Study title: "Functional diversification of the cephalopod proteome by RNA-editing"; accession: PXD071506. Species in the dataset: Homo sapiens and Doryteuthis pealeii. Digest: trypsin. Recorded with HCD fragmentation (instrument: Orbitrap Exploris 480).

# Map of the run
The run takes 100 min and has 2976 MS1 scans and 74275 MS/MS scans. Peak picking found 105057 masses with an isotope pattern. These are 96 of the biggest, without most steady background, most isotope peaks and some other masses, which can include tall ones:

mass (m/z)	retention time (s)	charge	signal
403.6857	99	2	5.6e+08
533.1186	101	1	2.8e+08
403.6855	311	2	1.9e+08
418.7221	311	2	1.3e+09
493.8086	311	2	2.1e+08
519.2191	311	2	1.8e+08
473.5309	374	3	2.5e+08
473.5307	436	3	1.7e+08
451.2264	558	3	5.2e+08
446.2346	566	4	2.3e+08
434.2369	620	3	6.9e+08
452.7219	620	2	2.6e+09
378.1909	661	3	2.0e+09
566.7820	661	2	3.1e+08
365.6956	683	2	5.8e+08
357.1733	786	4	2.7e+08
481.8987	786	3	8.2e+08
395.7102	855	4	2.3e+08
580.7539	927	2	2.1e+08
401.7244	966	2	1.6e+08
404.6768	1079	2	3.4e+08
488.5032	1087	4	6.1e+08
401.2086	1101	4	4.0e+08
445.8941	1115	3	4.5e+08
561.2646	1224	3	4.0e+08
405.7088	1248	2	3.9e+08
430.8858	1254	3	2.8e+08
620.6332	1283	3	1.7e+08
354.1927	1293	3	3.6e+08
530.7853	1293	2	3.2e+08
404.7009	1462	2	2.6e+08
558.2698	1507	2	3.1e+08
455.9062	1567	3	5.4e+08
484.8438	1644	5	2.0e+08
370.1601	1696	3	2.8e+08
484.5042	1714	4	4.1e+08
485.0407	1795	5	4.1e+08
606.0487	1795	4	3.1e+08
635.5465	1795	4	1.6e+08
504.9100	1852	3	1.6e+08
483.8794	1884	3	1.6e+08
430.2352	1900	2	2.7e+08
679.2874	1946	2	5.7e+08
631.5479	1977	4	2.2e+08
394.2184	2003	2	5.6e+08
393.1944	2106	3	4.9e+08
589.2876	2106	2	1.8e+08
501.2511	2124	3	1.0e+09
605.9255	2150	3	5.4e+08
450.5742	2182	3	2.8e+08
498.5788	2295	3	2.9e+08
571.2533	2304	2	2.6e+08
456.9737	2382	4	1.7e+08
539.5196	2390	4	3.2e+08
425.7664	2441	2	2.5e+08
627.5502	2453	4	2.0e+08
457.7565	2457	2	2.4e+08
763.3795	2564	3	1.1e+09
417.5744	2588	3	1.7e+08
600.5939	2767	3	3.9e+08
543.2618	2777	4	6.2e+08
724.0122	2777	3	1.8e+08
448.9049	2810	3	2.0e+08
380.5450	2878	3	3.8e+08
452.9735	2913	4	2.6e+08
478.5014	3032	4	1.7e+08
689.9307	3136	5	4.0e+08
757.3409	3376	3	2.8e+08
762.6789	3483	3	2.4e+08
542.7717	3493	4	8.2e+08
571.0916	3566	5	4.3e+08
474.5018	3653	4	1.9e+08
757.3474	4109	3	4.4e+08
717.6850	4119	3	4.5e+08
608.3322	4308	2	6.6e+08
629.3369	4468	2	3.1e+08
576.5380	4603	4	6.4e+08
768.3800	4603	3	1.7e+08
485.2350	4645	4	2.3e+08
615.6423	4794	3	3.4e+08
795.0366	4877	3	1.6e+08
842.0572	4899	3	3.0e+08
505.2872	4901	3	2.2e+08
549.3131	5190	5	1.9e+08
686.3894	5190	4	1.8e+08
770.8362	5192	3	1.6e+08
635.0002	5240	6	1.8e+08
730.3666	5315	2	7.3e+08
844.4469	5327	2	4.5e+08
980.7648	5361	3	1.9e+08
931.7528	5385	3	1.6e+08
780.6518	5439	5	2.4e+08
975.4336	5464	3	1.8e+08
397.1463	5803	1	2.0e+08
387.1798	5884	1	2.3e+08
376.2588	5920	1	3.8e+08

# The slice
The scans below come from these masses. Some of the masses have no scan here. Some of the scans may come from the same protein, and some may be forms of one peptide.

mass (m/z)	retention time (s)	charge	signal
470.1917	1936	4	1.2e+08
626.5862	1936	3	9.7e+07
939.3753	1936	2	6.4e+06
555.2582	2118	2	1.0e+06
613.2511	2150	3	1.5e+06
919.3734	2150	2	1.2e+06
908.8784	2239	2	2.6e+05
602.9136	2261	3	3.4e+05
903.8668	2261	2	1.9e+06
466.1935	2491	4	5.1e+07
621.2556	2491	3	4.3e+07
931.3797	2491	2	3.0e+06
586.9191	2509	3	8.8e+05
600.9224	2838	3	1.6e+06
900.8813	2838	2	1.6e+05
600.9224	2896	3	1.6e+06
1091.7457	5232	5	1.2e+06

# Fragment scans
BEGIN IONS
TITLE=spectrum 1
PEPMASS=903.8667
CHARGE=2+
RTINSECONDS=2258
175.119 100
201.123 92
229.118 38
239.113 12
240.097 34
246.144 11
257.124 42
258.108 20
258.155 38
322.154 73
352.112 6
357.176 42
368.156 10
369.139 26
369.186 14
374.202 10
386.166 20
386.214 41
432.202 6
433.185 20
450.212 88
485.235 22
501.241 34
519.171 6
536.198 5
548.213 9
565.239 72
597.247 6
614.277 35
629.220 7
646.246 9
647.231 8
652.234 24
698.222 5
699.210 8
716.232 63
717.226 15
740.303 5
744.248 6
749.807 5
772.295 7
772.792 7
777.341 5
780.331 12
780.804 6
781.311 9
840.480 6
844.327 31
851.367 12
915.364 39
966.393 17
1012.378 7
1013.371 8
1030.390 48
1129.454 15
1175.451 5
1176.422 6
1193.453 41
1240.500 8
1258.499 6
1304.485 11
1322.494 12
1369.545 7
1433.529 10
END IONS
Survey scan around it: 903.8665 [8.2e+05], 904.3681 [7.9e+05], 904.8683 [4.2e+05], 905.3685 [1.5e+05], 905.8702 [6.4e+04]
Top candidate: DIQQEYDAKC[Trioxidation]DQM[Oxidation]R
Probability: 90%
Identified fragments: 175.119 is y1; 322.154 is y2; 450.212 is y3; 565.239 is y4; 716.232 is y5; 844.327 is y6; 915.364 is y7; 1030.390 is y8; 1193.453 is y9; 1322.494 is y10; 229.118 is b2; 357.176 is b3; 485.235 is b4; 614.277 is b5; 777.341 is b6; 258.155 is y2-CH4SO; 386.214 is y3-CH4SO; 432.202 is y3-H2O; 433.185 is y3-NH3; 501.241 is y4-CH4SO; 548.213 is y4-NH3; 652.234 is y5-CH4SO; 698.222 is y5-H2O; 699.210 is y5-NH3; 780.331 is y6-CH4SO; 851.367 is y7-CH4SO; 966.393 is y8-CH4SO; 1012.378 is y8-H2O; 1013.371 is y8-NH3; 1129.454 is y9-CH4SO; 1175.451 is y9-H2O; 1176.422 is y9-NH3; 1258.499 is y10-CH4SO; 1304.485 is y10-H2O; 1433.529 is y11-NH3; 780.804 is y12-H2O^2; 597.247 is b5-NH3; 201.123 is a2; 240.097 is int. QE-H2O; 257.124 is int. QQ; 258.108 is int. QE; 368.156 is int. QQE-H2O; 386.166 is int. QQE; 536.198 is int. QEYD; 781.311 is y12-H2O^2 isotope

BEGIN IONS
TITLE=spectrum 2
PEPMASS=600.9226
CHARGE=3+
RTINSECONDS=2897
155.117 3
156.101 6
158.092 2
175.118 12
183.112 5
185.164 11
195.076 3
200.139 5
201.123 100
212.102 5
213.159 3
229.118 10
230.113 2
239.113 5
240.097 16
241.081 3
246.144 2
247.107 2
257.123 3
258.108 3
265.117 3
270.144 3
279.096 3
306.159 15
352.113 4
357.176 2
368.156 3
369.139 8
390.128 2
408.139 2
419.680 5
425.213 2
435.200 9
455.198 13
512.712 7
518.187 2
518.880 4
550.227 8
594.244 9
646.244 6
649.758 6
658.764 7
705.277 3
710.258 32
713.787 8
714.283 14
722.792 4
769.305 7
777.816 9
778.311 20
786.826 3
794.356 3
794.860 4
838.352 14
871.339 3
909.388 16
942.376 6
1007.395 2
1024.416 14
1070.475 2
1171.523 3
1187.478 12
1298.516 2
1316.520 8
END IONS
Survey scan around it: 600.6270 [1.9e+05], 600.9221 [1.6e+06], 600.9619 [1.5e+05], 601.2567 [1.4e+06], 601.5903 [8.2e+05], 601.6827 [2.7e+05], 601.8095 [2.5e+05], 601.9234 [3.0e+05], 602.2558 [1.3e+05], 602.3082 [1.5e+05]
Relative to scan 1, this peptide measures about 5.97 Da lighter. Shared peaks include scan 1's b2, b3 and y1. Moved by the same mass: scan 1's y5 to 710.258, y6 to 838.352, y7 to 909.388, y8 to 1024.416, y9 to 1187.478.
Top candidate: DIQQEYDAKC[Carbamidomethyl]DQ[Deamidated]MR
Probability: 99%
Identified fragments: 175.118 is y1; 306.159 is y2; 435.200 is y3; 550.227 is y4; 710.258 is y5; 838.352 is y6; 419.680 is y6^2; 909.388 is y7; 455.198 is y7^2; 1024.416 is y8; 512.712 is y8^2; 1187.478 is y9; 594.244 is y9^2; 1316.520 is y10; 658.764 is y10^2; 722.792 is y11^2; 786.826 is y12^2; 229.118 is b2; 357.176 is b3; 158.092 is y1-NH3; 1007.395 is y8-NH3; 1298.516 is y10-H2O; 649.758 is y10-H2O^2; 713.787 is y11-H2O^2; 714.283 is y11-NH3^2; 777.816 is y12-H2O^2; 778.311 is y12-NH3^2; 201.123 is a2; 200.139 is int. AK; 230.113 is int. QE-CO; 240.097 is int. QE-H2O; 257.123 is int. QQ; 258.108 is int. QE; 279.096 is int. YD; 390.128 is int. EYD-H2O; 408.139 is int. EYD

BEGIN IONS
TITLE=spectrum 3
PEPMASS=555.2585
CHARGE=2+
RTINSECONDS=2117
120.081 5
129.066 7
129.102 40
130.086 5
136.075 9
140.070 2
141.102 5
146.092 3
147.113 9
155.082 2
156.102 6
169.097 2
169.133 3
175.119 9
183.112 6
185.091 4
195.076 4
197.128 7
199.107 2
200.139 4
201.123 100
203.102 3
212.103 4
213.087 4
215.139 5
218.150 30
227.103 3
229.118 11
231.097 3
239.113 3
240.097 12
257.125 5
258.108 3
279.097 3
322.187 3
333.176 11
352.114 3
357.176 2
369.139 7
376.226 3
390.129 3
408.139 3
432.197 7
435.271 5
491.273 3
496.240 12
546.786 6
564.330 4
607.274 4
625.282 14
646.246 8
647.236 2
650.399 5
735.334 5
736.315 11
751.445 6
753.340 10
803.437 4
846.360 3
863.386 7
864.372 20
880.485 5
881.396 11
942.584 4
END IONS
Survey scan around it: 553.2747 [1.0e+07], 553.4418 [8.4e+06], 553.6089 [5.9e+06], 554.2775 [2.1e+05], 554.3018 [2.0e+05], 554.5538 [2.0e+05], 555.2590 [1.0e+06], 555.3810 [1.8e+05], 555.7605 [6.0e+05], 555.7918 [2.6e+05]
Compared with scan 2, this peptide measures about 691.24 Da lighter. Shared peaks include that scan's b2 and b3. Shifted by that mass: that scan's y6 to 147.113 (y1 here), y7 to 218.150 (y2 here), y8 to 333.176 (y3 here), y9 to 496.240 (y4 here), y10 to 625.282 (y5 here).
Top candidate: DIQQEYDAK
Probability: 99%
Identified fragments: 147.113 is y1; 218.150 is y2; 333.176 is y3; 496.240 is y4; 625.282 is y5; 753.340 is y6; 881.396 is y7; 229.118 is b2; 357.176 is b3; 129.102 is y1-H2O; 130.086 is y1-NH3; 200.139 is y2-H2O; 607.274 is y5-H2O; 735.334 is y6-H2O; 736.315 is y6-NH3; 863.386 is y7-H2O; 864.372 is y7-NH3; 432.197 is y7-H2O^2; 201.123 is a2; 240.097 is int. QE-H2O; 257.125 is int. QQ; 258.108 is int. QE; 279.097 is int. YD; 390.129 is int. EYD-H2O; 408.139 is int. EYD; 136.075 is imm. Y

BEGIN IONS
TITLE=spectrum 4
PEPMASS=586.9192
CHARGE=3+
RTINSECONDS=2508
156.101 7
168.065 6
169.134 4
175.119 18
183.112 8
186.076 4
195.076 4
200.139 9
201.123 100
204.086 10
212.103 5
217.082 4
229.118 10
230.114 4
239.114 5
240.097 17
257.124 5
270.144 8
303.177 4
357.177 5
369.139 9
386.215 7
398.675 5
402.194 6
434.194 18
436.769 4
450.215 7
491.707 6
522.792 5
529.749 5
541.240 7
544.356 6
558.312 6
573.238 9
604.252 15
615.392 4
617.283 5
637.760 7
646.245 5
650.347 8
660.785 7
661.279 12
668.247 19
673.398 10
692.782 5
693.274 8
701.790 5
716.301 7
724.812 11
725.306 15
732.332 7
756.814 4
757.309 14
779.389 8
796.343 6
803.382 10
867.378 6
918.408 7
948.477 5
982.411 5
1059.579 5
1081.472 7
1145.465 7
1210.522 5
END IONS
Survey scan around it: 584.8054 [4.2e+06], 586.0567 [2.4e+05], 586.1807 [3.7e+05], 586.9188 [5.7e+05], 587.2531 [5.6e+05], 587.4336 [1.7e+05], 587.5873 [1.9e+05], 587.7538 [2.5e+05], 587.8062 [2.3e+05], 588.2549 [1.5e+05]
Relative to scan 1, this peptide measures about 47.98 Da lighter. The peaks in common include that scan's b2, b3, y1 and y3. Moved by the same mass: scan 1's y5 to 668.247, y6 to 796.343, y7 to 867.378, y8 to 982.411, y9 to 1145.465.
Top candidate: DIQQEYDAKCDQM[Oxidation]R
Probability: 99%
Identified fragments: 175.119 is y1; 450.215 is y3; 668.247 is y5; 796.343 is y6; 398.675 is y6^2; 867.378 is y7; 434.194 is y7^2; 982.411 is y8; 491.707 is y8^2; 1145.465 is y9; 573.238 is y9^2; 637.760 is y10^2; 701.790 is y11^2; 229.118 is b2; 357.177 is b3; 386.215 is y3-CH4SO; 604.252 is y5-CH4SO; 803.382 is y7-CH4SO; 402.194 is y7-CH4SO^2; 918.408 is y8-CH4SO; 1081.472 is y9-CH4SO; 541.240 is y9-CH4SO^2; 692.782 is y11-H2O^2; 693.274 is y11-NH3^2; 756.814 is y12-H2O^2; 757.309 is y12-NH3^2; 201.123 is a2; 200.139 is int. AK; 257.124 is int. QQ

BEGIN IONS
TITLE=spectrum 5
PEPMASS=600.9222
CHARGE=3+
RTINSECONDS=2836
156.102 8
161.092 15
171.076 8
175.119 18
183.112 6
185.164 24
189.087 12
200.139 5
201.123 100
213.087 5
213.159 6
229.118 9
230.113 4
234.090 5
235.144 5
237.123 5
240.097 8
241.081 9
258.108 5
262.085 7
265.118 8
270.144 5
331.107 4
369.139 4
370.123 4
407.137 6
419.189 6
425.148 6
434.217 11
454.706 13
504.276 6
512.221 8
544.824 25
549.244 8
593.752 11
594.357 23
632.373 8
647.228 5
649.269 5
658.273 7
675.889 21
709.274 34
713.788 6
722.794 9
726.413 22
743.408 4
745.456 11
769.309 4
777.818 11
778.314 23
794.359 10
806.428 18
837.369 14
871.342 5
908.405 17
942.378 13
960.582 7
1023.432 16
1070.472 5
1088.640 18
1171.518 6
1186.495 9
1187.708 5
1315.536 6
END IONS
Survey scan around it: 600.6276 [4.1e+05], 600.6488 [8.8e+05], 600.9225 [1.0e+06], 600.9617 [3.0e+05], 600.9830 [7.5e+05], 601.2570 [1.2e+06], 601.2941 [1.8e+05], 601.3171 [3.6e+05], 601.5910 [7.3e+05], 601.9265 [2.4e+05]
The same precursor as scan 2. A modification may sit on another residue here, which would move the fragments between the two sites. Shared peaks include scan 2's b2, y1 and y11^2.
Top candidate: DIQQ[Deamidated]EYDAKC[Carbamidomethyl]DQMR
Probability: 90%
Could also be: DIQ[Deamidated]QEYDAKC[Carbamidomethyl]DQMR - 5%
Localization is not certain.
Identified fragments (best match): 175.119 is y1; 434.217 is y3; 549.244 is y4; 709.274 is y5; 837.369 is y6; 419.189 is y6^2; 908.405 is y7; 454.706 is y7^2; 1023.432 is y8; 512.221 is y8^2; 1186.495 is y9; 593.752 is y9^2; 1315.536 is y10; 658.273 is y10^2; 722.794 is y11^2; 229.118 is b2; 649.269 is y10-H2O^2; 713.788 is y11-H2O^2; 777.818 is y12-H2O^2; 201.123 is a2; 200.139 is int. AK; 230.113 is int. QQ[Deamidated]-CO; 258.108 is int. QQ[Deamidated]

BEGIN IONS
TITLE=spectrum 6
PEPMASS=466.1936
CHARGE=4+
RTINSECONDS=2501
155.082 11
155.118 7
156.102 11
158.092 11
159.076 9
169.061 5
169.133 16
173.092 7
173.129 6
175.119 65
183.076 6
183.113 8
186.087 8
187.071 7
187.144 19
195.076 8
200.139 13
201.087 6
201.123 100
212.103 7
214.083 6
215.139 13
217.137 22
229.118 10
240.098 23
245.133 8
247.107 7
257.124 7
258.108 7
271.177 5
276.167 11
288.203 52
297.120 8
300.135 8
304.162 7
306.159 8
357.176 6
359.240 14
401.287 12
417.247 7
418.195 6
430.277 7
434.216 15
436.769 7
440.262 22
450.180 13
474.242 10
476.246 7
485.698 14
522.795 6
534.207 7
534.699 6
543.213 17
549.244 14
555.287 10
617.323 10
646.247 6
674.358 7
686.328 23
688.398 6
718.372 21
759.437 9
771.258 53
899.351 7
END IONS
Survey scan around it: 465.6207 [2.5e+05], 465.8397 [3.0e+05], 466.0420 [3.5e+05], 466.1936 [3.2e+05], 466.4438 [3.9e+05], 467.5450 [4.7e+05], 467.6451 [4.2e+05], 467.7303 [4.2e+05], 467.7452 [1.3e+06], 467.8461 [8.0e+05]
Compared with scan 2, this peptide measures about 61.00 Da heavier. Recurring here: scan 2's b2, b3, y1 and y2. Moved by the same mass, divided by the ion's charge: scan 2's y5 to 771.258, y6 to 899.351, y6^2 to 450.180, y7^2 to 485.698, y8^2 to 543.213.
Top candidate: DIQQEYDAKC[Cysteinyl]DQMR
Probability: 90%
Identified fragments: 175.119 is y1; 306.159 is y2; 434.216 is y3; 549.244 is y4; 771.258 is y5; 899.351 is y6; 450.180 is y6^2; 485.698 is y7^2; 543.213 is y8^2; 229.118 is b2; 357.176 is b3; 158.092 is y1-NH3; 534.207 is y8-H2O^2; 534.699 is y8-NH3^2; 201.123 is a2

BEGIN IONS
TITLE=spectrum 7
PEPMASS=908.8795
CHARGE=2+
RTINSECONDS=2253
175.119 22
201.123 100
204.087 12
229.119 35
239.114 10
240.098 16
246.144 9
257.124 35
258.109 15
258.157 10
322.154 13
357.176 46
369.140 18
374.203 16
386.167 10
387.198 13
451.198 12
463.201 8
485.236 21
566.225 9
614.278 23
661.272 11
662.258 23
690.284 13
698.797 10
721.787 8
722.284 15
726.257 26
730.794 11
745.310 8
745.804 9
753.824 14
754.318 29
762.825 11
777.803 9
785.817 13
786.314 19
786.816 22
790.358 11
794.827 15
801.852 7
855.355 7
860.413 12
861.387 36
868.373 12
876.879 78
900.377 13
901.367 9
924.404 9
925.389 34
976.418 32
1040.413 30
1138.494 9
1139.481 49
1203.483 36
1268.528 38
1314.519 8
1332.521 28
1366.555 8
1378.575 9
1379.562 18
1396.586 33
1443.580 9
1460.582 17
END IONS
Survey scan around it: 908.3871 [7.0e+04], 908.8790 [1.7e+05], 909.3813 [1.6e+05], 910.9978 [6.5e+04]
Relative to scan 2, the neutral mass is about 16.00 Da heavier. The peaks in common include that scan's b2, b3 and y1. Moved by the same mass: scan 2's y2 to 322.154, y3 to 451.198, y4 to 566.225, y5 to 726.257, y7 to 925.389.
Top candidate: DIQQEYDAKC[Carbamidomethyl]DQ[Deamidated]M[Oxidation]R
Probability: 99%
Identified fragments: 175.119 is y1; 322.154 is y2; 451.198 is y3; 566.225 is y4; 726.257 is y5; 925.389 is y7; 463.201 is y7^2; 1040.413 is y8; 1203.483 is y9; 1332.521 is y10; 1460.582 is y11; 730.794 is y11^2; 794.827 is y12^2; 229.119 is b2; 357.176 is b3; 485.236 is b4; 614.278 is b5; 1366.555 is b11; 258.157 is y2-CH4SO; 387.198 is y3-CH4SO; 662.258 is y5-CH4SO; 790.358 is y6-CH4SO; 861.387 is y7-CH4SO; 976.418 is y8-CH4SO; 1139.481 is y9-CH4SO; 1268.528 is y10-CH4SO; 1314.519 is y10-H2O; 1396.586 is y11-CH4SO; 698.797 is y11-CH4SO^2; 721.787 is y11-H2O^2; 722.284 is y11-NH3^2; 762.825 is y12-CH4SO^2; 785.817 is y12-H2O^2; 786.314 is y12-NH3^2; 201.123 is a2; 876.879 is prec-CH4SO^2; 240.098 is int. QE-H2O; 257.124 is int. QQ; 258.109 is int. QE; 386.167 is int. QQE; 786.816 is y12-NH3^2 isotope

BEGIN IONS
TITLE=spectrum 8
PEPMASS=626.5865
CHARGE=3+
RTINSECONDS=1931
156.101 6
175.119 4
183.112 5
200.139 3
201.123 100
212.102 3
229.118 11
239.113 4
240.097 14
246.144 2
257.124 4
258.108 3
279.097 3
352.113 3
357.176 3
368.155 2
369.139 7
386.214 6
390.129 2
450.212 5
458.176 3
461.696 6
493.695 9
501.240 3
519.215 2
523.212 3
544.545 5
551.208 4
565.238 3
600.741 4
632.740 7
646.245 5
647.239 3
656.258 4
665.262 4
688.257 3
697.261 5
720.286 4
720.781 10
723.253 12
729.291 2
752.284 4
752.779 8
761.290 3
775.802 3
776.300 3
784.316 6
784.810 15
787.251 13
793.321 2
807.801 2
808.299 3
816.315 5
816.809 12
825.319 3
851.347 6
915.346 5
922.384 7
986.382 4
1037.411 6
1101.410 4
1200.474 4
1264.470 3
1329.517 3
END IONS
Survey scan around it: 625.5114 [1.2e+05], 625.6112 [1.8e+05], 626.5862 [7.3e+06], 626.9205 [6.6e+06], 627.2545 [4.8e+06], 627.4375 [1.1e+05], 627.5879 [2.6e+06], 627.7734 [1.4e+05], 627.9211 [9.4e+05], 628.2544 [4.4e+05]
Against scan 6, this peptide measures about 15.99 Da heavier. Shared peaks include that scan's b2, b3 and y1. Moved by the same mass, divided by the ion's charge: that scan's y3 to 450.212, y4 to 565.238, y5 to 787.251, y6 to 915.346, y6^2 to 458.176.
Top candidate: DIQQEYDAKC[Cysteinyl]DQM[Oxidation]R
Probability: 90%
Identified fragments: 175.119 is y1; 450.212 is y3; 565.238 is y4; 787.251 is y5; 915.346 is y6; 458.176 is y6^2; 986.382 is y7; 493.695 is y7^2; 1101.410 is y8; 551.208 is y8^2; 1264.470 is y9; 632.740 is y9^2; 697.261 is y10^2; 761.290 is y11^2; 825.319 is y12^2; 229.118 is b2; 357.176 is b3; 386.214 is y3-CH4SO; 501.240 is y4-CH4SO; 723.253 is y5-CH4SO; 851.347 is y6-CH4SO; 922.384 is y7-CH4SO; 461.696 is y7-CH4SO^2; 1037.411 is y8-CH4SO; 1200.474 is y9-CH4SO; 600.741 is y9-CH4SO^2; 1329.517 is y10-CH4SO; 665.262 is y10-CH4SO^2; 688.257 is y10-H2O^2; 729.291 is y11-CH4SO^2; 752.284 is y11-H2O^2; 752.779 is y11-NH3^2; 793.321 is y12-CH4SO^2; 816.315 is y12-H2O^2; 816.809 is y12-NH3^2; 201.123 is a2; 200.139 is int. AK; 240.097 is int. QE-H2O; 257.124 is int. QQ; 258.108 is int. QE; 279.097 is int. YD

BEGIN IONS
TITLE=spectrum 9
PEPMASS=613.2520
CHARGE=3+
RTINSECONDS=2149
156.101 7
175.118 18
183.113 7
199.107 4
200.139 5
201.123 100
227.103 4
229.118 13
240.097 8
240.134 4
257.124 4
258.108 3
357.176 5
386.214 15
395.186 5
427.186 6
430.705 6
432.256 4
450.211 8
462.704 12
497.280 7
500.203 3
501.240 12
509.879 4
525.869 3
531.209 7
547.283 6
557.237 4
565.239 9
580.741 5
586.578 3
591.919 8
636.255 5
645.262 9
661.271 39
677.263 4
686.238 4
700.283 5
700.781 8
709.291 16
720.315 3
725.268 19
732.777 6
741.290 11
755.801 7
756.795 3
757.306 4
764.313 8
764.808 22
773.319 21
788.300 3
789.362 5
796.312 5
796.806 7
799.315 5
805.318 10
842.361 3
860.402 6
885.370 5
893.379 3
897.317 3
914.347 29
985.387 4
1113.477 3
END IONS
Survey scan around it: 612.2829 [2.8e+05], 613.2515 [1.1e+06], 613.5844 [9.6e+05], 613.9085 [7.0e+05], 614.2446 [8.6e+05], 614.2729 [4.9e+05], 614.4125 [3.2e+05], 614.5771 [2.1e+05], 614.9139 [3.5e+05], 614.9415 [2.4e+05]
Relative to scan 4, this peptide measures about 79.00 Da heavier. The peaks in common include that scan's b2, b3, y1 and y3. Shifted by that mass, divided by the ion's charge: that scan's y10^2 to 677.263, y11^2 to 741.290.
Top candidate: DIQQEYDAKC[Carbamidomethyl]DQM[Oxidation]R + a sodium ion in place of a proton (+21.982 Da) (site open)
Probability: 90%
Identified fragments: 175.118 is y1; 450.211 is y3; 565.239 is y4; 725.268 is y5; 427.186 is y6^2; 462.704 is y7^2; 677.263 is y10^2; 741.290 is y11^2; 805.318 is y12^2; 229.118 is b2; 357.176 is b3; 636.255 is b5; 799.315 is b6; 914.347 is b7; 985.387 is b8; 1113.477 is b9; 557.237 is b9^2; 386.214 is y3-CH4SO; 501.240 is y4-CH4SO; 661.271 is y5-CH4SO; 789.362 is y6-CH4SO; 395.186 is y6-CH4SO^2; 860.402 is y7-CH4SO; 430.705 is y7-CH4SO^2; 645.262 is y10-CH4SO^2; 709.291 is y11-CH4SO^2; 732.777 is y11-NH3^2; 773.319 is y12-CH4SO^2; 796.312 is y12-H2O^2; 796.806 is y12-NH3^2; 897.317 is b7-NH3; 201.123 is a2; 591.919 is prec-CH4SO^3; 200.139 is int. AK; 257.124 is int. QQ

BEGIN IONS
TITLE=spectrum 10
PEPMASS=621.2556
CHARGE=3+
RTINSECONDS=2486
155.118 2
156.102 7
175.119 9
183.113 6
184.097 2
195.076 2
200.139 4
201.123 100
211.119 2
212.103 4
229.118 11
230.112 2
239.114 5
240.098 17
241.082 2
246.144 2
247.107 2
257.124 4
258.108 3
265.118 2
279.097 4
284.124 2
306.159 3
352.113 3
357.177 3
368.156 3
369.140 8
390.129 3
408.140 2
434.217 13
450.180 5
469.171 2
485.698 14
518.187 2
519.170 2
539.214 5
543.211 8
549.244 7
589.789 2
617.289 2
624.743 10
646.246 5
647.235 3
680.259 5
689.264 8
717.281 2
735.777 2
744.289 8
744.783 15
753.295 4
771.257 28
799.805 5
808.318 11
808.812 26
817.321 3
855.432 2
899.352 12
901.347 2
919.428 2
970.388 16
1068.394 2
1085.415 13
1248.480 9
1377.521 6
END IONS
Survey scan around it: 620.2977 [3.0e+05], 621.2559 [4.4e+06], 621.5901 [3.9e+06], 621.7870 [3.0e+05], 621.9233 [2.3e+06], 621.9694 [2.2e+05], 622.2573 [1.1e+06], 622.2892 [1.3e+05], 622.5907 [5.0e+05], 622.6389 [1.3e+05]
Same neutral mass as scan 6, in a different charge state and at about the same time. The peaks in common include scan 6's y2, y3, y4, y5, y6, y6^2, y7^2 and y8^2.
Top candidate: DIQQEYDAKC[Cysteinyl]DQMR
Probability: 90%
Identified fragments: 175.119 is y1; 306.159 is y2; 434.217 is y3; 549.244 is y4; 771.257 is y5; 899.352 is y6; 450.180 is y6^2; 970.388 is y7; 485.698 is y7^2; 1085.415 is y8; 543.211 is y8^2; 1248.480 is y9; 624.743 is y9^2; 1377.521 is y10; 689.264 is y10^2; 753.295 is y11^2; 817.321 is y12^2; 229.118 is b2; 357.177 is b3; 1068.394 is y8-NH3; 680.259 is y10-H2O^2; 744.289 is y11-H2O^2; 744.783 is y11-NH3^2; 808.318 is y12-H2O^2; 808.812 is y12-NH3^2; 201.123 is a2; 200.139 is int. AK; 230.112 is int. QE-CO; 240.098 is int. QE-H2O; 257.124 is int. QQ; 258.108 is int. QE; 279.097 is int. YD; 390.129 is int. EYD-H2O; 408.140 is int. EYD

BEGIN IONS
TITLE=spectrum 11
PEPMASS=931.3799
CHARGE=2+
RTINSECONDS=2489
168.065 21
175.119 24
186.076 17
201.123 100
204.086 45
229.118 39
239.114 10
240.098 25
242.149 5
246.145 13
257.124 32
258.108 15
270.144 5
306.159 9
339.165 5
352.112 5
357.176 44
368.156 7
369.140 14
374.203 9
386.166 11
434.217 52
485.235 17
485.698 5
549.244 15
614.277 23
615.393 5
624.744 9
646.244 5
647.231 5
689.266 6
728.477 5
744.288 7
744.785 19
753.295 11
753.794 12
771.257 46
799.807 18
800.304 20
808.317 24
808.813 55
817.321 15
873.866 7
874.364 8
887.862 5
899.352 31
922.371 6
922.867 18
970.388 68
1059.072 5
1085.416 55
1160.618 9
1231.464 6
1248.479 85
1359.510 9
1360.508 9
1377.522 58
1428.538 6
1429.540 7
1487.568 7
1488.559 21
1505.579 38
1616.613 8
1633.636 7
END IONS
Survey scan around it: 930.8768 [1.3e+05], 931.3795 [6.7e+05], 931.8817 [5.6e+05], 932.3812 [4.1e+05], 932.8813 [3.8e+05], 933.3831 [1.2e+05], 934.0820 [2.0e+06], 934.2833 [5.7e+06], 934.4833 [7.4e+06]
Same neutral mass as scan 6, at another charge and at about the same time. Recurring here: that scan's b3, y1, y2, y3, y4, y5, y6 and y7^2.
Top candidate: DIQQEYDAKC[Cysteinyl]DQMR
Probability: 90%
Identified fragments: 175.119 is y1; 306.159 is y2; 434.217 is y3; 549.244 is y4; 771.257 is y5; 899.352 is y6; 970.388 is y7; 485.698 is y7^2; 1085.416 is y8; 1248.479 is y9; 624.744 is y9^2; 1377.522 is y10; 689.266 is y10^2; 1505.579 is y11; 753.295 is y11^2; 1633.636 is y12; 817.321 is y12^2; 873.866 is y13^2; 229.118 is b2; 357.176 is b3; 485.235 is b4; 614.277 is b5; 1428.538 is b11; 1231.464 is y9-NH3; 1359.510 is y10-H2O; 1487.568 is y11-H2O; 1488.559 is y11-NH3; 744.288 is y11-H2O^2; 744.785 is y11-NH3^2; 1616.613 is y12-NH3; 808.317 is y12-H2O^2; 808.813 is y12-NH3^2; 339.165 is b3-H2O; 874.364 is b7-H2O; 201.123 is a2; 922.371 is prec-H2O^2; 922.867 is prec-NH3^2; 240.098 is int. QE-H2O; 242.149 is int. IQ; 257.124 is int. QQ; 258.108 is int. QE; 368.156 is int. QQE-H2O; 386.166 is int. QQE; 753.794 is y11^2 isotope; 1360.508 is y10-H2O isotope; 1429.540 is b11 isotope

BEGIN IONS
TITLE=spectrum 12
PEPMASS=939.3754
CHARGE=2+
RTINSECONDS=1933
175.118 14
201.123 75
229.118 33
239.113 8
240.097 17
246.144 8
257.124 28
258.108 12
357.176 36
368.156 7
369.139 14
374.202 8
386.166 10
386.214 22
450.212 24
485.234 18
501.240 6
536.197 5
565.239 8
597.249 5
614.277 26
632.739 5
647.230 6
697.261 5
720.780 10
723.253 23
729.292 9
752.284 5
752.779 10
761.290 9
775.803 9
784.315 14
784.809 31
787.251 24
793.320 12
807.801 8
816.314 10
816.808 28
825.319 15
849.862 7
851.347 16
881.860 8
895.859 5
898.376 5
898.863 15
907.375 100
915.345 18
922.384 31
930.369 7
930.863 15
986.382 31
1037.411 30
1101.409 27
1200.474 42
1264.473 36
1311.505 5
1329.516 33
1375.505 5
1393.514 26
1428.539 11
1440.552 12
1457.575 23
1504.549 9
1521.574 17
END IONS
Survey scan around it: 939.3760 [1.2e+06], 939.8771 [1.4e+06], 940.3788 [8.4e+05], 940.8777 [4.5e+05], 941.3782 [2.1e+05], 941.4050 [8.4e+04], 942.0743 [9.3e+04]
Same neutral mass as scan 8, in a different charge state and at about the same time. Recurring here: scan 8's y6, y7, y8, y9, y9^2, y10^2, y11^2 and y12^2.
Top candidate: DIQQEYDAKC[Cysteinyl]DQM[Oxidation]R
Probability: 90%
Identified fragments: 175.118 is y1; 450.212 is y3; 565.239 is y4; 787.251 is y5; 915.345 is y6; 986.382 is y7; 1101.409 is y8; 1264.473 is y9; 632.739 is y9^2; 1393.514 is y10; 697.261 is y10^2; 1521.574 is y11; 761.290 is y11^2; 825.319 is y12^2; 881.860 is y13^2; 229.118 is b2; 357.176 is b3; 485.234 is b4; 614.277 is b5; 1428.539 is b11; 386.214 is y3-CH4SO; 501.240 is y4-CH4SO; 723.253 is y5-CH4SO; 851.347 is y6-CH4SO; 922.384 is y7-CH4SO; 1037.411 is y8-CH4SO; 1200.474 is y9-CH4SO; 1329.516 is y10-CH4SO; 1375.505 is y10-H2O; 1457.575 is y11-CH4SO; 1504.549 is y11-NH3; 729.292 is y11-CH4SO^2; 752.284 is y11-H2O^2; 752.779 is y11-NH3^2; 793.320 is y12-CH4SO^2; 816.314 is y12-H2O^2; 816.808 is y12-NH3^2; 849.862 is y13-CH4SO^2; 597.249 is b5-NH3; 201.123 is a2; 907.375 is prec-CH4SO^2; 930.369 is prec-H2O^2; 930.863 is prec-NH3^2; 240.097 is int. QE-H2O; 257.124 is int. QQ; 258.108 is int. QE; 368.156 is int. QQE-H2O; 386.166 is int. QQE; 536.197 is int. QEYD

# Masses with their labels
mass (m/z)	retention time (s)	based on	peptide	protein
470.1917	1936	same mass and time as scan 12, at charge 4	DIQQEYDAKC[Cysteinyl]DQM[Oxidation]R	70 kDa neurofilament protein (Q01241)
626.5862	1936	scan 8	DIQQEYDAKC[Cysteinyl]DQM[Oxidation]R	70 kDa neurofilament protein (Q01241)
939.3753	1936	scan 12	DIQQEYDAKC[Cysteinyl]DQM[Oxidation]R	70 kDa neurofilament protein (Q01241)
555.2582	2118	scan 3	DIQQEYDAK	70 kDa neurofilament protein (Q01241)
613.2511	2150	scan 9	DIQQEYDAKC[Carbamidomethyl]DQM[Oxidation]R plus a sodium ion in place of a proton (+21.982 Da), site not determined	70 kDa neurofilament protein (Q01241)
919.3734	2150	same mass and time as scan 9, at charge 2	DIQQEYDAKC[Carbamidomethyl]DQM[Oxidation]R with a sodium ion in place of a proton (+21.982 Da); the site is not settled	70 kDa neurofilament protein (Q01241)
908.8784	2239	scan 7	DIQQEYDAKC[Carbamidomethyl]DQ[Deamidated]M[Oxidation]R	70 kDa neurofilament protein (Q01241)
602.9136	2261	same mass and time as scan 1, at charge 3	DIQQEYDAKC[Trioxidation]DQM[Oxidation]R	70 kDa neurofilament protein (Q01241)
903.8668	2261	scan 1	DIQQEYDAKC[Trioxidation]DQM[Oxidation]R	70 kDa neurofilament protein (Q01241)
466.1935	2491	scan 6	DIQQEYDAKC[Cysteinyl]DQMR	70 kDa neurofilament protein (Q01241)
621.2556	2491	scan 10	DIQQEYDAKC[Cysteinyl]DQMR	70 kDa neurofilament protein (Q01241)
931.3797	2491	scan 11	DIQQEYDAKC[Cysteinyl]DQMR	70 kDa neurofilament protein (Q01241)
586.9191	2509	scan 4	DIQQEYDAKCDQM[Oxidation]R	70 kDa neurofilament protein (Q01241)
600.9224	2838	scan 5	DIQQ[Deamidated]EYDAKC[Carbamidomethyl]DQMR (site uncertain)	70 kDa neurofilament protein (Q01241)
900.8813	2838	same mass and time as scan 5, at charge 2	DIQQ[Deamidated]EYDAKC[Carbamidomethyl]DQMR (site uncertain)	70 kDa neurofilament protein (Q01241)
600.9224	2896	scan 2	DIQQEYDAKC[Carbamidomethyl]DQ[Deamidated]MR	70 kDa neurofilament protein (Q01241)
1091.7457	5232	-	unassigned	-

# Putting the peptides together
- Scans 1, 2, 3, 4, 5, 6, 7, 8, 9, 10, 11 and 12: 2 peptides of 70 kDa neurofilament protein (Q01241, Doryteuthis pealeii). These scans cover residues 309-322 of its 615 residues.